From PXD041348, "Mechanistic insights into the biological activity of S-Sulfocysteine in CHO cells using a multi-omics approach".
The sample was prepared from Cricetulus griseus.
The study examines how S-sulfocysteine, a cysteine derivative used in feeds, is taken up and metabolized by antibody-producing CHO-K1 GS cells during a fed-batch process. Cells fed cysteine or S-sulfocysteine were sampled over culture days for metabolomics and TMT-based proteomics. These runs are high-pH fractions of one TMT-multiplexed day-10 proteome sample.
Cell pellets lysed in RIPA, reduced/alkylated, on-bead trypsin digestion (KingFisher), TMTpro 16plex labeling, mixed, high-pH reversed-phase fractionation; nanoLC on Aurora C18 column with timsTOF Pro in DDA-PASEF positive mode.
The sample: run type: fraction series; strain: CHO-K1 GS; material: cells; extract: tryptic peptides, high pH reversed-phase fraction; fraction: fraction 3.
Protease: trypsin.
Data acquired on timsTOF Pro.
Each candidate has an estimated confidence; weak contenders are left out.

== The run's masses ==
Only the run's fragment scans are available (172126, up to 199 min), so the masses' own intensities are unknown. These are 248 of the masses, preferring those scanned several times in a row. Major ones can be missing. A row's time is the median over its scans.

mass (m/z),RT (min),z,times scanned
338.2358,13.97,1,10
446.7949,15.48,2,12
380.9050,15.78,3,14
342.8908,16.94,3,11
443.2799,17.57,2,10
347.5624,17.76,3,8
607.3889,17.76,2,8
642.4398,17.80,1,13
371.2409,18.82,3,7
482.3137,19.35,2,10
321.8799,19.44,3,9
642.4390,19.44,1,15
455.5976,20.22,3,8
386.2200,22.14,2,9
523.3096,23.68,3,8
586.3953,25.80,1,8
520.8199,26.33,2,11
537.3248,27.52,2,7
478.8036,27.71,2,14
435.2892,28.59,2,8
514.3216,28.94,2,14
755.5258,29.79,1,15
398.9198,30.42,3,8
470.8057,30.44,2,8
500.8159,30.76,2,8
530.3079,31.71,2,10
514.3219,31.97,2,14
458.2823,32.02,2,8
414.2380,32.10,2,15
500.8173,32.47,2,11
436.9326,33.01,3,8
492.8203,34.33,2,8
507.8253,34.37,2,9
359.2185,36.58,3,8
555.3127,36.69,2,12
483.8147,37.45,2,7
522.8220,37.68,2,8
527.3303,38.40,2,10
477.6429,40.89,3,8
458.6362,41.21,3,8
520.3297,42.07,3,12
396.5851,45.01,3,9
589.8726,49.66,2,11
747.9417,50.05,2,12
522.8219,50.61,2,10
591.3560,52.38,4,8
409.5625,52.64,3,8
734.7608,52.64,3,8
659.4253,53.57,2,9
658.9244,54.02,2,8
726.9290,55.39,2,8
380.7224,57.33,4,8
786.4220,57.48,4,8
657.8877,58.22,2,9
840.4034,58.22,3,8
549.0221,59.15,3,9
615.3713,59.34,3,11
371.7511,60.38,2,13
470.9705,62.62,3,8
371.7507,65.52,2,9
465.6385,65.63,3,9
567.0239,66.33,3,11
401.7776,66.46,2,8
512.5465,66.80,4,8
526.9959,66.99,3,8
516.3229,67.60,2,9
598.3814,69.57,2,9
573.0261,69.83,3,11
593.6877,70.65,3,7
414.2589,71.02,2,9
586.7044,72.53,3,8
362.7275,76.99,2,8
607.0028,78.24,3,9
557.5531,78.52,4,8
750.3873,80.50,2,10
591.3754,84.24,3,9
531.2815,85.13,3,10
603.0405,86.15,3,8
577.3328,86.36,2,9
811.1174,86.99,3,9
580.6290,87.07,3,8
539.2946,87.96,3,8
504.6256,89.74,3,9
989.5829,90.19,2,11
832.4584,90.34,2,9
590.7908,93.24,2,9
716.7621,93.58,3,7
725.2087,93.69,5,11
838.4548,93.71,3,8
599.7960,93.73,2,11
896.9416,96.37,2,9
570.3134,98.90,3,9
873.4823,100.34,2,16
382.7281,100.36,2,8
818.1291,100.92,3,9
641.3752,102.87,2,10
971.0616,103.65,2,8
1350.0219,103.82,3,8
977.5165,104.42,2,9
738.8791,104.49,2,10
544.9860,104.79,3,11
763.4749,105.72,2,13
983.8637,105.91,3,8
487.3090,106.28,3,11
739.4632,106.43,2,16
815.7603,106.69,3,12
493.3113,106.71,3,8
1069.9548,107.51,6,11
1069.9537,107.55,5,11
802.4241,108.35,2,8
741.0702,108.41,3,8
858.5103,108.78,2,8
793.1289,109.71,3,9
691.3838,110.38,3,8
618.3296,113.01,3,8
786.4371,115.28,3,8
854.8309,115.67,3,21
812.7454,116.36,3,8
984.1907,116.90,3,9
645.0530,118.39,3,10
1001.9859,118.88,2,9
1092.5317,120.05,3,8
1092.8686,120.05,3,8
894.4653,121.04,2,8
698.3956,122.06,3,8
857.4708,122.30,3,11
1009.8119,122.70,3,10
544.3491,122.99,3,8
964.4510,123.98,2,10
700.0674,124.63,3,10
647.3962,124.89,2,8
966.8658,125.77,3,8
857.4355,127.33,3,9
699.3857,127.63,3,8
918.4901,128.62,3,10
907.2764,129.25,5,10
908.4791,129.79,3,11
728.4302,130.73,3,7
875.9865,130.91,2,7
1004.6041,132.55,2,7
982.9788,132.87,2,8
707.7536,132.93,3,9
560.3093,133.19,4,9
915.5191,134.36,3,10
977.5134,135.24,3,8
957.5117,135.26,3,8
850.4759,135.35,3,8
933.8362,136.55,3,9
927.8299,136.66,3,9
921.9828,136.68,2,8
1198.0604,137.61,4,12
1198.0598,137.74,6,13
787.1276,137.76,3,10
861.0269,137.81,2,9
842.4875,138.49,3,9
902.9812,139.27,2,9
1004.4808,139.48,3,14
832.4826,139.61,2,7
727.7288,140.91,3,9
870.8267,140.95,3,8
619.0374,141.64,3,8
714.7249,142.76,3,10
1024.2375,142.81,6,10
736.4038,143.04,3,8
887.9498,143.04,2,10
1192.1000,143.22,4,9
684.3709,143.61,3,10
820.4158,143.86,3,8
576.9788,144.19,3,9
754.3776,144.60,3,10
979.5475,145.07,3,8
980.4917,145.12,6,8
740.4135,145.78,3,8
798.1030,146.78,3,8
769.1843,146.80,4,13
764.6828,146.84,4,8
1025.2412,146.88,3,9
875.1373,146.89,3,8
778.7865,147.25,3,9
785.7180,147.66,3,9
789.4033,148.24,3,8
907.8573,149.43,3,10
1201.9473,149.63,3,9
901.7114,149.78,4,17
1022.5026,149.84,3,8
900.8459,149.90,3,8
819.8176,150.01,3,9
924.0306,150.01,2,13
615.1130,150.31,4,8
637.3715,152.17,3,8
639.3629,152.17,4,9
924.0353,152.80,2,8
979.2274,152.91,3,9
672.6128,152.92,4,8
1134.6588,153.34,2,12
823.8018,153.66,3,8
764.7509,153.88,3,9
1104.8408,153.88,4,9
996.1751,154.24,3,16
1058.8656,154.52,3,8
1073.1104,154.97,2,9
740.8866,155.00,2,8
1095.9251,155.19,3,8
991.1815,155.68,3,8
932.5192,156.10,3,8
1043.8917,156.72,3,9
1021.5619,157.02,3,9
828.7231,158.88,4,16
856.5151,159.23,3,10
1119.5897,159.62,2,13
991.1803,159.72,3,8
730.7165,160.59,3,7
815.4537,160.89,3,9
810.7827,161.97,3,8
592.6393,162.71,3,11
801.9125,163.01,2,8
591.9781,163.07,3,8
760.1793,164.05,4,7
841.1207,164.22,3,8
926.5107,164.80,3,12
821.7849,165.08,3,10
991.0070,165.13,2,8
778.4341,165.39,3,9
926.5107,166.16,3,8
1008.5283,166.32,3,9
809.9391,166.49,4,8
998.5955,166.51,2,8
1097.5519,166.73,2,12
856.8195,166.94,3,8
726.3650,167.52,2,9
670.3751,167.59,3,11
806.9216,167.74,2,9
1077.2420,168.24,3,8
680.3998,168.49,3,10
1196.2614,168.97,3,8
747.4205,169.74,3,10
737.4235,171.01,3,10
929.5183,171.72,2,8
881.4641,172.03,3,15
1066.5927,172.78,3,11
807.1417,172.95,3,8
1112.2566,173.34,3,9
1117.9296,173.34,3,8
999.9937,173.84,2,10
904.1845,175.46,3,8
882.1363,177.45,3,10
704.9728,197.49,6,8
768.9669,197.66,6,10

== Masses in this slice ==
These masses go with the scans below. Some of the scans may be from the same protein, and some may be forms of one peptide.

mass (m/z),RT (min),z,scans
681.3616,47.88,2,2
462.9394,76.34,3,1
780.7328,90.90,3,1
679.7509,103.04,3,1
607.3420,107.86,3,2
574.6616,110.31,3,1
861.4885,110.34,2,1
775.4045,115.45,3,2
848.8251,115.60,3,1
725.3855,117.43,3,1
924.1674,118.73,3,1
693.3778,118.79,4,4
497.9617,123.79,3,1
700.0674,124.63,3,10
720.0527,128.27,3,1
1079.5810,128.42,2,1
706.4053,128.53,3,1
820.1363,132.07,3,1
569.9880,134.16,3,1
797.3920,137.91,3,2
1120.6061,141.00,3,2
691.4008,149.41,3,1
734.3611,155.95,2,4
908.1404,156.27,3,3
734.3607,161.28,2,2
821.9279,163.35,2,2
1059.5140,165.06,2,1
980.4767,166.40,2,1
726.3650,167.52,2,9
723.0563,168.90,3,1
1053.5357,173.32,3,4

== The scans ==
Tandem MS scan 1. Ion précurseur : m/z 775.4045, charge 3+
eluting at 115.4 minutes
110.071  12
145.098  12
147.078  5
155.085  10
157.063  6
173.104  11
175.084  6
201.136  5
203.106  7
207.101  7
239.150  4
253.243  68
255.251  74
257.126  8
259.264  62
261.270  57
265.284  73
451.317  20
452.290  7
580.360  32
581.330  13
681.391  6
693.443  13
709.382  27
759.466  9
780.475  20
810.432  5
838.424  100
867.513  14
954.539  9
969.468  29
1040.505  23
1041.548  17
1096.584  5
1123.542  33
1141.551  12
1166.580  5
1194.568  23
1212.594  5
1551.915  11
Top hit: (tmtpro)-FEQEMATAASSSSLEK(tmtpro) [0.99]
Source protein: Actin, cytoplasmic 1 (ACTB, P48975)
Ions assigned:
451.317 → y1
580.360 → y2
693.443 → y3
780.475 → y4
867.513 → y5
954.539 → y6
452.290 → b1
581.330 → b2
709.382 → b3
838.424 → b4
969.468 → b5
1040.505 → b6
1141.551 → b7
1212.594 → b8
1123.542 → b7-H2O
1194.568 → b8-H2O
681.391 → a3
810.432 → a4

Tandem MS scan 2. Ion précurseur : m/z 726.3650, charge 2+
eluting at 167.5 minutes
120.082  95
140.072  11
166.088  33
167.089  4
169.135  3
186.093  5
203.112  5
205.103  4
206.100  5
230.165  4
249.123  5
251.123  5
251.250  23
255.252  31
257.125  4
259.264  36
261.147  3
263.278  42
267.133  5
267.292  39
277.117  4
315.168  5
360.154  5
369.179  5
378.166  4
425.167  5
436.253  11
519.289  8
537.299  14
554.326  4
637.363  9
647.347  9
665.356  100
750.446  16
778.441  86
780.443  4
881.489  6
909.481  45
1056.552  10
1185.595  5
Top hit: (tmtpro)-MTQIMFETF [0.99]
Source protein: Actin, cytoplasmic 1 (ACTB, P48975)
Ions assigned:
166.088 → y1
267.133 → y2
436.253 → b1
537.299 → b2
665.356 → b3
778.441 → b4
909.481 → b5
1056.552 → b6
1185.595 → b7
249.123 → y2-H2O
378.166 → y3-H2O
519.289 → b2-H2O
647.347 → b3-H2O
637.363 → a3
750.446 → a4
881.489 → a5
277.117 → int. FE
120.082 → F immonium

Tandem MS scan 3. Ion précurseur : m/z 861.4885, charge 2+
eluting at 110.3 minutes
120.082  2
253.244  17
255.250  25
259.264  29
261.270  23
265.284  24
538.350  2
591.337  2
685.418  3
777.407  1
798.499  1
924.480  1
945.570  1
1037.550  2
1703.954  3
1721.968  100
Top hit: (tmtpro)-AQSGEFIFSK(tmtpro) [0.90]
Source protein: Prostaglandin F2 receptor negative regulator (Ptgfrn, A0A9J7J584)
Ions assigned:
538.350 → y2
685.418 → y3
798.499 → y4
945.570 → y5
591.337 → b3
777.407 → b5
924.480 → b6
1037.550 → b7
1721.968 → precursor
120.082 → F immonium

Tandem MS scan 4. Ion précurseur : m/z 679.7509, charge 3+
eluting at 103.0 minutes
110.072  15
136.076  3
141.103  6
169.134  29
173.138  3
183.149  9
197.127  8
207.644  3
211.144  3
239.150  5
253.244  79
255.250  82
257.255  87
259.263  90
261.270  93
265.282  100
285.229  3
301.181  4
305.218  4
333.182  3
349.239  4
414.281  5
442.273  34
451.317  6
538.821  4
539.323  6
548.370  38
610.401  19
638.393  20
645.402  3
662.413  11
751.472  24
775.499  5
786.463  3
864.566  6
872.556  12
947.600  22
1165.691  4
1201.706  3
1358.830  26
Top hit: (tmtpro)-HPVLLTEAPLNPK(tmtpro) [0.99]
Source protein: Actin, cytoplasmic 1 (ACTB, P48975)
Ions assigned:
451.317 → y1
548.370 → y2
662.413 → y3
775.499 → y4
872.556 → y5
442.273 → b1
539.323 → b2
638.393 → b3
751.472 → b4
864.566 → b5
1165.691 → b8
947.600 → b6-H2O
538.821 → b7-H2O^2
414.281 → a1
610.401 → a3
110.072 → H immonium

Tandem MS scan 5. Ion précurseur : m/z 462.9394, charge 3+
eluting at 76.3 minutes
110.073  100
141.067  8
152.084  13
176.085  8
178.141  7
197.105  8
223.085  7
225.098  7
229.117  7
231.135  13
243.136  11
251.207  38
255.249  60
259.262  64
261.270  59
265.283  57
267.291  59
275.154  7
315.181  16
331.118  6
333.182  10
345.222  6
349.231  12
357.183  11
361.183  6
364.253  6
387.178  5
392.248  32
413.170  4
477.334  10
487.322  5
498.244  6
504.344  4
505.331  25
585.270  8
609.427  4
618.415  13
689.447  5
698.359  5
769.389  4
Top hit: (tmtpro)-SILALSHEGR [0.99]
Source protein: Prostaglandin F2 receptor negative regulator (Ptgfrn, A0A9J7J584)
Ions assigned:
361.183 → y3
498.244 → y4
585.270 → y5
698.359 → y6
769.389 → y7
392.248 → b1
505.331 → b2
618.415 → b3
689.447 → b4
487.322 → b2-H2O
364.253 → a1
477.334 → a2
110.073 → H immonium

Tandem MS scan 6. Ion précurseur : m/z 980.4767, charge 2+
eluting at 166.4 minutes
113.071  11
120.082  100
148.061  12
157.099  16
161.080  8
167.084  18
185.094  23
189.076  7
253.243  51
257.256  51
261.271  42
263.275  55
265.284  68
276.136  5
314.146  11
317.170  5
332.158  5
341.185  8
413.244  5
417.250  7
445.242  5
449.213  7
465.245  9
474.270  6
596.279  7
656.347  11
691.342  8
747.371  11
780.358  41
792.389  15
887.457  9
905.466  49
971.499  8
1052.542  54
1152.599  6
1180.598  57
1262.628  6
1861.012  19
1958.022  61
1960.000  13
Top hit: (tmtpro)-C(cam)PETLFQPSFIGME [0.99]
Source protein: a variant or close relative of Actin, cytoplasmic 1 (ACTB, P48975)
Ions assigned:
148.061 → y1
449.213 → y4
596.279 → y5
780.358 → y7
465.245 → b1
691.342 → b3
792.389 → b4
905.466 → b5
1052.542 → b6
1180.598 → b7
887.457 → b5-H2O
1152.599 → a7
157.099 → int. PS-CO
185.094 → int. PS
276.136 → int. FQ
332.158 → int. PSF
445.242 → int. PSFI
120.082 → F immonium

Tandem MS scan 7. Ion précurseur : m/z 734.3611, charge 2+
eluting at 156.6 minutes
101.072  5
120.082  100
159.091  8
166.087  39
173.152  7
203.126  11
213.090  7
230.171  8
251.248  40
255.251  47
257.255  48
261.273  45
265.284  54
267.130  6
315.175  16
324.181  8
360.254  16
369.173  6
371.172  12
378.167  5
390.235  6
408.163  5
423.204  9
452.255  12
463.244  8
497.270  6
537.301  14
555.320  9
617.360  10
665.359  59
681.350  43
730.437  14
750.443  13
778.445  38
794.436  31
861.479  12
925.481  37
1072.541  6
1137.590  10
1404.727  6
Against scan 2, the neutral mass is about 15.99 Da heavier. Recurring here: that scan's b2, b3, b4, y1 and y2. Shifted by that mass: scan 2's b5 to 925.481, b6 to 1072.541.
Top hit: (tmtpro)-MTQIM(ox)FETF [0.85]; or (tmtpro)-M(ox)TQIMFETF [0.15]
Source protein: Actin, cytoplasmic 1 (ACTB, P48975)
Ions assigned for the first candidate:
166.087 → y1
267.130 → y2
537.301 → b2
665.359 → b3
778.445 → b4
925.481 → b5
1072.541 → b6
378.167 → y3-H2O
861.479 → b5-CH4SO
1137.590 → b7-CH4SO
750.443 → a4
101.072 → Q immonium
120.082 → F immonium

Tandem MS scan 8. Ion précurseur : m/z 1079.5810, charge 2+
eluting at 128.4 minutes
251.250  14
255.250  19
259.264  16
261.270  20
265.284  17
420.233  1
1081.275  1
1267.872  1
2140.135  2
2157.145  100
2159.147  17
Top hit: (tmtpro)-DIAALVVDNGSGMC(cam)K(tmtpro) [0.55]
Source protein: Actin, cytoplasmic 1 (ACTB, P48975), if the peptide is right
Ions assigned:
420.233 → b1

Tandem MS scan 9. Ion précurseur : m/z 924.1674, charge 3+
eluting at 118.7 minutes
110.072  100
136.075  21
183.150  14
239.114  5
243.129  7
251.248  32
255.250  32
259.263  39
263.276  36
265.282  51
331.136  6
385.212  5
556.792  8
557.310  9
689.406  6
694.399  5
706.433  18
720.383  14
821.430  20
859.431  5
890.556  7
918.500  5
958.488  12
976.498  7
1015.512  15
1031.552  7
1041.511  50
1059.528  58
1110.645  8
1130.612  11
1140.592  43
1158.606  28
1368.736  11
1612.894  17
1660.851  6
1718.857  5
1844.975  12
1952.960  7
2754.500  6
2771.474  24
Top hit: (tmtpro)-SGDGVTHTVPIYEGYALPHAILR [0.99]
Source protein: Actin, cytoplasmic 1 (ACTB, P48975)
Ions assigned:
706.433 → y6
890.556 → y8
1110.645 → y10
1612.894 → y14
720.383 → b5
821.430 → b6
958.488 → b7
1059.528 → b8
1158.606 → b9
1368.736 → b11
1660.851 → b13
859.431 → b14^2
976.498 → b16^2
689.406 → y6-NH3
1041.511 → b8-H2O
1140.592 → b9-H2O
1130.612 → a9
918.500 → precursor-NH3^3
239.114 → int. TH
110.072 → H immonium
136.075 → Y immonium

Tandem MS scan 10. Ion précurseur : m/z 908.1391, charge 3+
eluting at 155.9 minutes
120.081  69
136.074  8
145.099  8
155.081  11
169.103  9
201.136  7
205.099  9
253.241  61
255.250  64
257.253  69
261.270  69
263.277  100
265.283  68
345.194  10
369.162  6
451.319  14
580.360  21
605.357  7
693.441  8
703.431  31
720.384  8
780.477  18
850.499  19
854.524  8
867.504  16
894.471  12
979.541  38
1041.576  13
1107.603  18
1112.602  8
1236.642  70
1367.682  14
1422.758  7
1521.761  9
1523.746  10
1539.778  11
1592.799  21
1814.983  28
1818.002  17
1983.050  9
Against scan 1, the neutral mass is about 398.20 Da heavier. Shared peaks include scan 1's y1, y2, y3, y4 and y5. Moved by the same mass: that scan's b1 to 850.499 (b5 here), b2 to 979.541 (b6 here), b3 to 1107.603 (b7 here), b4 to 1236.642 (b8 here), b5 to 1367.682 (b9 here).
Top hit: (tmtpro)-VALDFEQEMATAASSSSLEK(tmtpro) [0.99]
Source protein: Actin, cytoplasmic 1 (ACTB, P48975)
Ions assigned:
451.319 → y1
580.360 → y2
693.441 → y3
780.477 → y4
867.504 → y5
1041.576 → y7
1112.602 → y8
703.431 → b4
850.499 → b5
979.541 → b6
1107.603 → b7
1236.642 → b8
1367.682 → b9
1539.778 → b11
1521.761 → b11-H2O
1592.799 → b12-H2O
120.081 → F immonium

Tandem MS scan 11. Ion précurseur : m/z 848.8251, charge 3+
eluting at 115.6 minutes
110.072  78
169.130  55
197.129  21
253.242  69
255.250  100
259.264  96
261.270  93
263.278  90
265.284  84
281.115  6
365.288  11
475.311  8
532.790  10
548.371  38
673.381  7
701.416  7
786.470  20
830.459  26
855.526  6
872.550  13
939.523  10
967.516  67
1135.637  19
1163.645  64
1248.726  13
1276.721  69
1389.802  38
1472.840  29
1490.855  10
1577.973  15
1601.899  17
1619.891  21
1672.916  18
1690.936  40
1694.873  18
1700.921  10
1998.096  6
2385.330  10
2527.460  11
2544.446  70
Compared with scan 4, the neutral mass is about 507.22 Da heavier. Shared peaks include scan 4's y2 and y5. Moved by the same mass: that scan's b8 to 1672.916 (b13 here).
Top hit: (tmtpro)-VAPEEHPVLLT(-h2o)EAPLNPK(tmtpro) [0.50]; or (tmtpro)-VAPEEHPVLLTE(-h2o)APLNPK(tmtpro) [0.35]
Source protein: Actin, cytoplasmic 1 (ACTB, P48975)
Ions assigned for the first candidate:
548.371 → y2
872.550 → y5
1577.973 → y12
701.416 → b4
830.459 → b5
967.516 → b6
532.790 → b7^2
1163.645 → b8
1276.721 → b9
1389.802 → b10
1472.840 → b11
1601.899 → b12
1672.916 → b13
855.526 → y5-NH3
939.523 → a6
1135.637 → a8
1248.726 → a9
110.072 → H immonium

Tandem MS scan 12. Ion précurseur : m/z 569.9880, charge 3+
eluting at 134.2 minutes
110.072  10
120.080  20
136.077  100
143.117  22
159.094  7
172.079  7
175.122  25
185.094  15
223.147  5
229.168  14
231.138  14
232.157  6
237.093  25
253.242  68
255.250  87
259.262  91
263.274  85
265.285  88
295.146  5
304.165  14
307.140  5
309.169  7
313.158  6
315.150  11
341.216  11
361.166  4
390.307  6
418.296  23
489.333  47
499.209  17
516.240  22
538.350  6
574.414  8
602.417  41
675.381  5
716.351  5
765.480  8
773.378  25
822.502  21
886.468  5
Top hit: (tmtpro)-LALYGLGSIPDER [0.99]
Source protein: Double-strand break repair protein (Mre11, G3HSN6)
Ions assigned:
175.122 → y1
304.165 → y2
516.240 → y4
716.351 → y6
773.378 → y7
886.468 → y8
418.296 → b1
489.333 → b2
602.417 → b3
765.480 → b4
822.502 → b5
499.209 → y4-NH3
390.307 → a1
574.414 → a3
136.077 → Y immonium

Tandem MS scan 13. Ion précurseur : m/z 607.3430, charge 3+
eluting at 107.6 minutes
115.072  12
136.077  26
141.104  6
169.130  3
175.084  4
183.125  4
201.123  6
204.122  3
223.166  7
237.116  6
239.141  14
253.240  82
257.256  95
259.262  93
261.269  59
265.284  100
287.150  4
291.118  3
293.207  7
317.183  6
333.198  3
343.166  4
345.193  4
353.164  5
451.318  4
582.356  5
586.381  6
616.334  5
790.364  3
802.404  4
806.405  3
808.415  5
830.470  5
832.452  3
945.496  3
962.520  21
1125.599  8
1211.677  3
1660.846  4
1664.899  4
Top hit: (tmtpro)-GRDLTDYLMK(tmtpro) [0.80]
Source protein: Actin, cytoplasmic 1 (ACTB, P48975), if the peptide is right
Ions assigned:
451.318 → y1
582.356 → y2
317.183 → b3^2
962.520 → b6
1125.599 → b7
616.334 → b3-NH3
830.470 → b5-NH3
945.496 → b6-NH3
136.077 → Y immonium

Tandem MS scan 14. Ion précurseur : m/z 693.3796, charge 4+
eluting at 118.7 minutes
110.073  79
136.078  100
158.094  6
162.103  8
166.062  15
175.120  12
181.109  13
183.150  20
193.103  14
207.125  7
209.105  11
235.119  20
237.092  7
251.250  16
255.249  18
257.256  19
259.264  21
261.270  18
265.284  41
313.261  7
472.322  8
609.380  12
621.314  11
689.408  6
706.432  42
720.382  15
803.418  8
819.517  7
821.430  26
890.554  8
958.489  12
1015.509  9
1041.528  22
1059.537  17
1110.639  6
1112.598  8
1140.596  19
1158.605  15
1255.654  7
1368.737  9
The same neutral mass as scan 9, in a different charge state and at about the same time. Recurring here: that scan's b6, b7, b8, b9, b11, y6, y8 and y10.
Top hit: (tmtpro)-SGDGVTHTVPIYEGYALPHAILR [0.99]
Source protein: Actin, cytoplasmic 1 (ACTB, P48975)
Ions assigned:
175.120 → y1
472.322 → y4
609.380 → y5
706.432 → y6
819.517 → y7
890.554 → y8
1110.639 → y10
621.314 → b4
720.382 → b5
821.430 → b6
958.489 → b7
1059.537 → b8
1158.605 → b9
1255.654 → b10
1368.737 → b11
158.094 → y1-NH3
689.408 → y6-NH3
803.418 → b6-H2O
1041.528 → b8-H2O
1140.596 → b9-H2O
207.125 → int. PH-CO
235.119 → int. PH
110.073 → H immonium

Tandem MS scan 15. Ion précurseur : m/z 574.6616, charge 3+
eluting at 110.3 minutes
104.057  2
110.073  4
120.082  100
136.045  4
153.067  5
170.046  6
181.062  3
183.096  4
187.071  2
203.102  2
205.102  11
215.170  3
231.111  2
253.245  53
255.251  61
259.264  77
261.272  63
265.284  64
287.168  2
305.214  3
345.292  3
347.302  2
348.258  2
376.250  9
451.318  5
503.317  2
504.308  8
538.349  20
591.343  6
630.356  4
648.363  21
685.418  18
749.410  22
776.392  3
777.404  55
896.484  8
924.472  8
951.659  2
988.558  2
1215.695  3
The same neutral mass as scan 3, in a different charge state and at about the same time. The peaks in common include scan 3's b3, b5, b6, y2 and y3.
Top hit: (tmtpro)-AQSGEFIFSK(tmtpro) [0.99]
Source protein: Prostaglandin F2 receptor negative regulator (Ptgfrn, A0A9J7J584)
Ions assigned:
451.318 → y1
538.349 → y2
685.418 → y3
376.250 → b1
504.308 → b2
591.343 → b3
648.363 → b4
777.404 → b5
924.472 → b6
630.356 → b4-H2O
348.258 → a1
749.410 → a5
120.082 → F immonium
305.214 → tag ion

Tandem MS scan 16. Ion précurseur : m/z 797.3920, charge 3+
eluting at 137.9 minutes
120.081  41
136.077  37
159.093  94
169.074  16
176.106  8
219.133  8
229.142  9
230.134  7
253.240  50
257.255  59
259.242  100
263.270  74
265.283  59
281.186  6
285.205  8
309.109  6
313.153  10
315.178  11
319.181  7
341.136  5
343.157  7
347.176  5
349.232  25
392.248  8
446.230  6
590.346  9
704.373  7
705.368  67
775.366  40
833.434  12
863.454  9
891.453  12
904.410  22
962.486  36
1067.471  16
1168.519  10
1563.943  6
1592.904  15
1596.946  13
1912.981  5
Top hit: (tmtpro)-SPTDWALFTYEGNSNDIR [0.99]
Source protein: Drebrin-like protein (Dbnl, G3HM98)
Ions assigned:
775.366 → y7
904.410 → y8
1067.471 → y9
1168.519 → y10
392.248 → b1
590.346 → b3
705.368 → b4
891.453 → b5
962.486 → b6
863.454 → a5
120.081 → F immonium
136.077 → Y immonium
159.093 → W immonium

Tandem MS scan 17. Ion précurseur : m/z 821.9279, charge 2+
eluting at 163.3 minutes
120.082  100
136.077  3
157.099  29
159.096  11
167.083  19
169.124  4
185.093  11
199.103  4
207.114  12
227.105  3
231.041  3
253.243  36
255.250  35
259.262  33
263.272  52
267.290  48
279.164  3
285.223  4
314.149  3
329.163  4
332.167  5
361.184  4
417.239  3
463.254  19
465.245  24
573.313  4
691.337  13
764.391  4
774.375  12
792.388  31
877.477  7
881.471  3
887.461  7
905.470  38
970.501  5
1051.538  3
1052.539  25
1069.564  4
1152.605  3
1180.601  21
Relative to scan 6, the neutral mass is about 317.10 Da lighter. Recurring here: that scan's b1, b3, b4, b5, b6 and b7. Moved by the same mass: that scan's y7 to 463.254 (y4 here).
Top hit: (tmtpro)-C(cam)PETLFQPSFI [0.99]
Source protein: a variant or close relative of Actin, cytoplasmic 1 (ACTB, P48975)
Ions assigned:
463.254 → y4
465.245 → b1
691.337 → b3
792.388 → b4
905.470 → b5
1052.539 → b6
1180.601 → b7
774.375 → b4-H2O
887.461 → b5-H2O
764.391 → a4
877.477 → a5
1152.605 → a7
167.083 → int. PS-H2O
185.093 → int. PS
120.082 → F immonium

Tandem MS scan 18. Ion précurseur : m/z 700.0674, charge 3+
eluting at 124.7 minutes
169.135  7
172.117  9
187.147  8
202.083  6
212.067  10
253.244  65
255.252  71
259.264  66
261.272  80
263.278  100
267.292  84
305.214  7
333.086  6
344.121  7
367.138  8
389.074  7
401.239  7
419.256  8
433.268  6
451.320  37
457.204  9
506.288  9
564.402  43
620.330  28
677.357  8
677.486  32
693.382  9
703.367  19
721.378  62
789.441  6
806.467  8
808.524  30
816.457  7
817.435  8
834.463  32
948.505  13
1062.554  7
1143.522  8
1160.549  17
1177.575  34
Top hit: no reliable match

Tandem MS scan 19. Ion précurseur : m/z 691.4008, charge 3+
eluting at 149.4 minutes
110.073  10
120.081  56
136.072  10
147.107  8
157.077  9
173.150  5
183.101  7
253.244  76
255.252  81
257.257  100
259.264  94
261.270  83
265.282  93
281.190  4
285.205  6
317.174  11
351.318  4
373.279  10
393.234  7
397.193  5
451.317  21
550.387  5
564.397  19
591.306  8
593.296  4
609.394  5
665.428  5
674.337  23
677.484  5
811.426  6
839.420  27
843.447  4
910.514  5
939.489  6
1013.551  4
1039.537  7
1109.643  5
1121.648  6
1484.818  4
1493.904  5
Top hit: (tmtpro)-GNDTFVTLNEILK(tmtpro) [0.99]
Source protein: Double-strand break repair protein (Mre11, G3HSN6)
Ions assigned:
451.317 → y1
564.397 → y2
677.484 → y3
591.306 → b3
839.420 → b5
1039.537 → b7
674.337 → b4-H2O
811.426 → a5
120.081 → F immonium

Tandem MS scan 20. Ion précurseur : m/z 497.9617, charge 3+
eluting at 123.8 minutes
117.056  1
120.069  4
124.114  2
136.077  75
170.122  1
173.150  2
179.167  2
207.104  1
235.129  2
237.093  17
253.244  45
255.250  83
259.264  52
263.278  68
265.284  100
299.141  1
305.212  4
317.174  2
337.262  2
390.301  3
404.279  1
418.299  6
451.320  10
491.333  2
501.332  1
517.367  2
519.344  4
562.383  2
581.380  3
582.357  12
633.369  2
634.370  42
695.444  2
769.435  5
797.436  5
Top hit: (tmtpro)-LTDYLMK(tmtpro) [0.99]
Source protein: Actin, cytoplasmic 1 (ACTB, P48975)
Ions assigned:
451.320 → y1
582.357 → y2
695.444 → y3
418.299 → b1
519.344 → b2
634.370 → b3
797.436 → b4
501.332 → b2-H2O
390.301 → a1
136.077 → Y immonium
305.212 → tag ion

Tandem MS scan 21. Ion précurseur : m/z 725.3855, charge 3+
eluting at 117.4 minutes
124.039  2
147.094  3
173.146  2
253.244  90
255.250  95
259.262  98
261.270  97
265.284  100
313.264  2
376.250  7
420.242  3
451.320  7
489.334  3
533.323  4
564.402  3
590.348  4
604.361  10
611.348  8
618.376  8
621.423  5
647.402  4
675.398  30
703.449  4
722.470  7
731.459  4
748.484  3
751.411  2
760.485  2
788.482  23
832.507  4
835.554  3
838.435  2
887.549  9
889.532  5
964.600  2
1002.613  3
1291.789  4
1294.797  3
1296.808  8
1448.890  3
Top hit: (tmtpro)-DIAALVVDNGSGM(ox)C(cam)K(tmtpro) [0.90]
Source protein: Actin, cytoplasmic 1 (ACTB, P48975)
Ions assigned:
451.320 → y1
611.348 → y2
420.242 → b1
533.323 → b2
604.361 → b3
675.398 → b4
788.482 → b5
887.549 → b6
751.411 → y4-CH4SO
838.435 → y5-CH4SO
647.402 → a4
760.485 → a5

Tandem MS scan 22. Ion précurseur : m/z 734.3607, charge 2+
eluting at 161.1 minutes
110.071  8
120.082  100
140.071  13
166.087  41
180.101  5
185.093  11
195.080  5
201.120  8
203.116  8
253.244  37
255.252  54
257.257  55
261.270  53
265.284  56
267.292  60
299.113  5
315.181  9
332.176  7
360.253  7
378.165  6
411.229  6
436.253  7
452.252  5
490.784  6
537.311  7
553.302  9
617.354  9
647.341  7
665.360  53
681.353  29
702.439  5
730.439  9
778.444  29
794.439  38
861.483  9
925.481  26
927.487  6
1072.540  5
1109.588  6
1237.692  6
Same precursor as scan 7, but 5 min later. The peaks in common include scan 7's b2, b3, b4, b5, b6 and y1.
Top hit: (tmtpro)-MTQIM(ox)FETF [0.60]; or (tmtpro)-M(ox)TQIMFETF [0.40]
Source protein: Actin, cytoplasmic 1 (ACTB, P48975)
Ions assigned for the first candidate:
166.087 → y1
436.253 → b1
537.311 → b2
665.360 → b3
778.444 → b4
925.481 → b5
1072.540 → b6
378.165 → y3-H2O
647.341 → b3-H2O
861.483 → b5-CH4SO
120.082 → F immonium

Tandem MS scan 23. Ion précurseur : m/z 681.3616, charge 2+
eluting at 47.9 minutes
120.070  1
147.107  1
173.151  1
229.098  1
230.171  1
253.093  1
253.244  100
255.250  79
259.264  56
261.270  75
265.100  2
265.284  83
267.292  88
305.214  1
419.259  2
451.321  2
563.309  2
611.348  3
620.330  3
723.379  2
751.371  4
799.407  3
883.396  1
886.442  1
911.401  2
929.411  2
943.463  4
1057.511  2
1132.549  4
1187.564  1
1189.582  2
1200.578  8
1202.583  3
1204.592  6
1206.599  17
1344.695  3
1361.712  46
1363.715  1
Top hit: (tmtpro)-NGSGMC(cam)K(tmtpro) [0.90]
Source protein: Actin, cytoplasmic 1 (ACTB, P48975)
Ions assigned:
451.321 → y1
611.348 → y2
799.407 → y4
886.442 → y5
943.463 → y6
419.259 → b1
563.309 → b3
620.330 → b4
751.371 → b5
911.401 → b6
723.379 → a5
1361.712 → precursor
305.214 → tag ion

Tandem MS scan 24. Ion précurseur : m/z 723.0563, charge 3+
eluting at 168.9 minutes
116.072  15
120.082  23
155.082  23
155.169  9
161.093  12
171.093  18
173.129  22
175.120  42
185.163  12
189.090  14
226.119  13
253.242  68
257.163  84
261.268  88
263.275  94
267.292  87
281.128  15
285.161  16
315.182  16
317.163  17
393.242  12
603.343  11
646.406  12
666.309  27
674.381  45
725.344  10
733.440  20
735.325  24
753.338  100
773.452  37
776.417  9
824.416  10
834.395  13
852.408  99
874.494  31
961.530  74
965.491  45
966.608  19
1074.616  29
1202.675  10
Top hit: (tmtpro)-MDDSVLQLSTVASELVR [0.99]
Source protein: Sorting nexin (Snx33, G3H0E5)
Ions assigned:
175.120 → y1
603.343 → y5
674.381 → y6
773.452 → y7
874.494 → y8
961.530 → y9
1074.616 → y10
1202.675 → y11
666.309 → b3
753.338 → b4
852.408 → b5
965.491 → b6
257.163 → y2-NH3
735.325 → b4-H2O
834.395 → b5-H2O
725.344 → a4
824.416 → a5

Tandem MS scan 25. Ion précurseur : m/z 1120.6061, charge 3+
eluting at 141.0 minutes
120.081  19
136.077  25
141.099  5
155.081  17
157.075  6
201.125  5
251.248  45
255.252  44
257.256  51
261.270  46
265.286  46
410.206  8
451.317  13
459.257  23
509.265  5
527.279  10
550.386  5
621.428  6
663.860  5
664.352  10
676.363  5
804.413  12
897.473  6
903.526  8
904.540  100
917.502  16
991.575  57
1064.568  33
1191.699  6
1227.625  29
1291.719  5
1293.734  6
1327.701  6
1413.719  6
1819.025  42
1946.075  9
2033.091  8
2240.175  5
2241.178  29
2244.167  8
Top hit: (tmtpro)-NEQQLFYVSQPGSSVVTSLSPGEAVK(tmtpro) [0.99]
Source protein: Double-strand break repair protein (Mre11, G3HSN6)
Ions assigned:
451.317 → y1
550.386 → y2
621.428 → y3
904.540 → y6
991.575 → y7
1191.699 → y9
1819.025 → y16
676.363 → b3
804.413 → b4
917.502 → b5
1064.568 → b6
1227.625 → b7
1413.719 → b9
155.081 → int. PG
201.125 → int. VT
410.206 → int. FYV
527.279 → int. PGSSVV
120.081 → F immonium
136.077 → Y immonium

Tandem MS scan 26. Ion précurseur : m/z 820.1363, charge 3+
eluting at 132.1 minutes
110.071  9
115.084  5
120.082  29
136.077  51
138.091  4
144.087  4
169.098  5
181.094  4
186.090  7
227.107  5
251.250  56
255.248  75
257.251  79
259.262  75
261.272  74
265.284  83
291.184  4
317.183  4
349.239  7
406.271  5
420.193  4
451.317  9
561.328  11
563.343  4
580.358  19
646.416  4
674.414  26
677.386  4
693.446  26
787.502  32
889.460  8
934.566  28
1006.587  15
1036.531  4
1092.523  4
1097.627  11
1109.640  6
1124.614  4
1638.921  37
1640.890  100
Top hit: (tmtpro)-QQILFYQQVGQQLEK(tmtpro) [0.99]
Source protein: Sorting nexin (Snx33, G3H0E5)
Ions assigned:
451.317 → y1
580.358 → y2
693.446 → y3
1006.587 → y6
561.328 → b2
674.414 → b3
787.502 → b4
934.566 → b5
1097.627 → b6
563.343 → y2-NH3
646.416 → a3
120.082 → F immonium
136.077 → Y immonium

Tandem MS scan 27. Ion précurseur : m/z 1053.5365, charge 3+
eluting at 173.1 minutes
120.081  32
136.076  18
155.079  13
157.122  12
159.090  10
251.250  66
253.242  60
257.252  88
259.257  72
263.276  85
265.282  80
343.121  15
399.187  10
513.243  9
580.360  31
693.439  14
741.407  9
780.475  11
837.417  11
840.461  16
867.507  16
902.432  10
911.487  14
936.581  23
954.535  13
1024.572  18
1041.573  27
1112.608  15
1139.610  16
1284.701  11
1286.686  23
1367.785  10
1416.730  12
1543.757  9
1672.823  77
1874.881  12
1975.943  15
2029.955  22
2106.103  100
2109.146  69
Compared with scan 10, the neutral mass is about 436.19 Da heavier. Recurring here: that scan's y2, y3, y4, y5, y7 and y8. Moved by the same mass: scan 10's b4 to 1139.610 (b7 here), b5 to 1286.686 (b8 here), b8 to 1672.823 (b11 here), b11 to 1975.943 (b14 here).
Top hit: (tmtpro)-LC(cam)YVALDFEQEMATAASSSSLEK(tmtpro) [0.99]
Source protein: Actin, cytoplasmic 1 (ACTB, P48975)
Ions assigned:
580.360 → y2
693.439 → y3
780.475 → y4
867.507 → y5
954.535 → y6
1041.573 → y7
1112.608 → y8
1284.701 → y10
741.407 → b3
840.461 → b4
911.487 → b5
1024.572 → b6
1139.610 → b7
1286.686 → b8
1543.757 → b10
1672.823 → b11
1874.881 → b13
1975.943 → b14
2029.955 → b15-NH3
120.081 → F immonium
136.076 → Y immonium

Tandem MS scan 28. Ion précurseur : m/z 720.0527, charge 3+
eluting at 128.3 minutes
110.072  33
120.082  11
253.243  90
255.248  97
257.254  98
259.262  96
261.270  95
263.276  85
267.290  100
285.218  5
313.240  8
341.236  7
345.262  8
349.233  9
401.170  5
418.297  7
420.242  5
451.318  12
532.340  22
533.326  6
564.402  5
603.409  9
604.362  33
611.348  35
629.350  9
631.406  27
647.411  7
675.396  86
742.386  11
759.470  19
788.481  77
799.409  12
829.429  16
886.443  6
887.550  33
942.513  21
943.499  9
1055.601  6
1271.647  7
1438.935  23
Relative to scan 21, this peptide measures about 16.00 Da lighter. The peaks in common include that scan's b1, b2, b3, b4, b5, b6, y1 and y2.
Top hit: (tmtpro)-DIAALVVDNGSGMC(cam)K(tmtpro) [0.99]
Source protein: Actin, cytoplasmic 1 (ACTB, P48975)
Ions assigned:
451.318 → y1
611.348 → y2
742.386 → y3
799.409 → y4
886.443 → y5
420.242 → b1
533.326 → b2
604.362 → b3
675.396 → b4
788.481 → b5
887.550 → b6

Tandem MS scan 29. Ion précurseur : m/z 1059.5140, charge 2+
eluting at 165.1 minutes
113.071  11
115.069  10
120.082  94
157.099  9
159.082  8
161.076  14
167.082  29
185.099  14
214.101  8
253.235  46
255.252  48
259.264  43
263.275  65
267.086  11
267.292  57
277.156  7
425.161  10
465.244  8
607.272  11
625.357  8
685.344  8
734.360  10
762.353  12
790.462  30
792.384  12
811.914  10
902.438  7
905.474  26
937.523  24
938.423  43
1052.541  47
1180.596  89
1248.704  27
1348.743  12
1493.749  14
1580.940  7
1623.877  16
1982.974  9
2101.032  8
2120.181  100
Compared with scan 6, this peptide measures about 158.07 Da heavier. Recurring here: scan 6's b1, b4, b5, b6 and b7. Shifted by that mass: scan 6's y7 to 938.423 (y9 here).
Top hit: (tmtpro)-C(cam)PETLFQPSFIGMESA [0.85]
Source protein: a variant or close relative of Actin, cytoplasmic 1 (ACTB, P48975)
Ions assigned:
607.272 → y6
938.423 → y9
465.244 → b1
792.384 → b4
905.474 → b5
1052.541 → b6
1180.596 → b7
1493.749 → b10-H2O
120.082 → F immonium

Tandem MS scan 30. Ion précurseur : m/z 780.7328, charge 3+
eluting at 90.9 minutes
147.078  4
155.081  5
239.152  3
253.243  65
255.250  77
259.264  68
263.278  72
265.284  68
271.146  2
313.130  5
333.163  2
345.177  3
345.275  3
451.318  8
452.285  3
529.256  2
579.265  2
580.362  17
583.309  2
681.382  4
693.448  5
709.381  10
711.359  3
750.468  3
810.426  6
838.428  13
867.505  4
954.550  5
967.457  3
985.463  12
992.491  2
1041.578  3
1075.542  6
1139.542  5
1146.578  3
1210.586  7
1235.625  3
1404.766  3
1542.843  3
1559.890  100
Relative to scan 1, this peptide measures about 15.98 Da heavier. Shared peaks include that scan's b1, b3, b4, y1, y2, y3, y5 and y6. Shifted by that mass: scan 1's b5 to 985.463.
Top hit: (tmtpro)-FEQEM(ox)ATAASSSSLEK(tmtpro) [0.99]
Source protein: Actin, cytoplasmic 1 (ACTB, P48975)
Ions assigned:
451.318 → y1
580.362 → y2
693.448 → y3
867.505 → y5
954.550 → y6
1041.578 → y7
452.285 → b1
709.381 → b3
838.428 → b4
985.463 → b5
967.457 → b5-H2O
1139.542 → b7-H2O
1210.586 → b8-H2O
1235.625 → b9-CH4SO
681.382 → a3

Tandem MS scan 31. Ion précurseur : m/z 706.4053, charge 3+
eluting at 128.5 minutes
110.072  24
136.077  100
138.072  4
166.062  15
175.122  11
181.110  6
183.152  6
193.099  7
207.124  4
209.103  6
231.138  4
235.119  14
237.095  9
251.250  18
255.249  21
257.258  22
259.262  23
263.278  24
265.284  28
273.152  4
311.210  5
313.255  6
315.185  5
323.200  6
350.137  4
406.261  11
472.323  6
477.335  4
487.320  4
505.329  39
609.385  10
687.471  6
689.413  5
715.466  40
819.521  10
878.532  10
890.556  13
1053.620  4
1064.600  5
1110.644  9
Compared with scan 9, the neutral mass is about 653.29 Da lighter. The peaks in common include scan 9's y8 and y10. Shifted by that mass: that scan's b9 to 505.329 (b2 here), b11 to 715.466 (b4 here).
Top hit: (tmtpro)-TVPIYEGYALPHAILR [0.99]
Source protein: Actin, cytoplasmic 1 (ACTB, P48975)
Ions assigned:
175.122 → y1
472.323 → y4
609.385 → y5
819.521 → y7
890.556 → y8
1053.620 → y9
1110.644 → y10
406.261 → b1
505.329 → b2
715.466 → b4
878.532 → b5
1064.600 → b7
689.413 → y6-NH3
487.320 → b2-H2O
477.335 → a2
687.471 → a4
181.110 → int. HA-CO
207.124 → int. PH-CO
209.103 → int. HA
235.119 → int. PH
350.137 → int. YEG
110.072 → H immonium
136.077 → Y immonium

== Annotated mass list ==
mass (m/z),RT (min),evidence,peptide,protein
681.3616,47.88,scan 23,(tmtpro)-NGSGMC(cam)K(tmtpro),ACTB
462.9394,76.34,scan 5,(tmtpro)-SILALSHEGR,Ptgfrn
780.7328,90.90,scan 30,(tmtpro)-FEQEM(ox)ATAASSSSLEK(tmtpro),ACTB
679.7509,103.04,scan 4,(tmtpro)-HPVLLTEAPLNPK(tmtpro),ACTB
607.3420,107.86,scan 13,(tmtpro)-GRDLTDYLMK(tmtpro) (uncertain),"ACTB, if the peptide is right"
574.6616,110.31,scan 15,(tmtpro)-AQSGEFIFSK(tmtpro),Ptgfrn
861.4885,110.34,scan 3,(tmtpro)-AQSGEFIFSK(tmtpro),Ptgfrn
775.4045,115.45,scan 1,(tmtpro)-FEQEMATAASSSSLEK(tmtpro),ACTB
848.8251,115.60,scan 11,(tmtpro)-VAPEEHPVLLT(-h2o)EAPLNPK(tmtpro) (site uncertain),ACTB
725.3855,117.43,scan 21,(tmtpro)-DIAALVVDNGSGM(ox)C(cam)K(tmtpro),ACTB
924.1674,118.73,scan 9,(tmtpro)-SGDGVTHTVPIYEGYALPHAILR,ACTB
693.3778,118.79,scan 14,(tmtpro)-SGDGVTHTVPIYEGYALPHAILR,ACTB
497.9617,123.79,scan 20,(tmtpro)-LTDYLMK(tmtpro),ACTB
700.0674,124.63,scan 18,not assigned,-
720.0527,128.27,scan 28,(tmtpro)-DIAALVVDNGSGMC(cam)K(tmtpro),ACTB
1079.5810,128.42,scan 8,(tmtpro)-DIAALVVDNGSGMC(cam)K(tmtpro) (uncertain),"ACTB, if the peptide is right"
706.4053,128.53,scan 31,(tmtpro)-TVPIYEGYALPHAILR,ACTB
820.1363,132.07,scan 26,(tmtpro)-QQILFYQQVGQQLEK(tmtpro),Snx33
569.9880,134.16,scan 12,(tmtpro)-LALYGLGSIPDER,Mre11
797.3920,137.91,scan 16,(tmtpro)-SPTDWALFTYEGNSNDIR,Dbnl
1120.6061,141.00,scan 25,(tmtpro)-NEQQLFYVSQPGSSVVTSLSPGEAVK(tmtpro),Mre11
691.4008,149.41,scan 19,(tmtpro)-GNDTFVTLNEILK(tmtpro),Mre11
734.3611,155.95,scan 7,(tmtpro)-MTQIM(ox)FETF (site uncertain),ACTB
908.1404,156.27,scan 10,(tmtpro)-VALDFEQEMATAASSSSLEK(tmtpro),ACTB
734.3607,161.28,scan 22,(tmtpro)-MTQIM(ox)FETF (site uncertain),ACTB
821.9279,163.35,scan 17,(tmtpro)-C(cam)PETLFQPSFI,a variant or close relative of ACTB
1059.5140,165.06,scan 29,(tmtpro)-C(cam)PETLFQPSFIGMESA,a variant or close relative of ACTB
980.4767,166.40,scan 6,(tmtpro)-C(cam)PETLFQPSFIGME,a variant or close relative of ACTB
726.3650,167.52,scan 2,(tmtpro)-MTQIMFETF,ACTB
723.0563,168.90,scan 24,(tmtpro)-MDDSVLQLSTVASELVR,Snx33
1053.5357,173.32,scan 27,(tmtpro)-LC(cam)YVALDFEQEMATAASSSSLEK(tmtpro),ACTB

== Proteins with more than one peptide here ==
- Scans 1, 2, 4, 6, 7, 9, 10, 11, 14, 17, 20, 21, 22, 23, 27, 28, 29, 30 and 31: 14 peptides of Actin, cytoplasmic 1 (ACTB, P48975) or of its close relatives. Scans 8 and 13 may belong here too.
- Scans 3, 5 and 15: 2 peptides of Prostaglandin F2 receptor negative regulator (Ptgfrn, A0A9J7J584). These scans cover residues 350-359 and 639-648 of its 1035 residues.
- Scans 12, 19 and 25: 3 peptides of Double-strand break repair protein (Mre11, G3HSN6). These scans cover residues 33-45, 176-188 and 256-281 of its 705 residues.
- Scans 24 and 26: 2 peptides of Sorting nexin (Snx33, G3H0E5). These scans cover residues 388-404 and 552-566 of its 574 residues.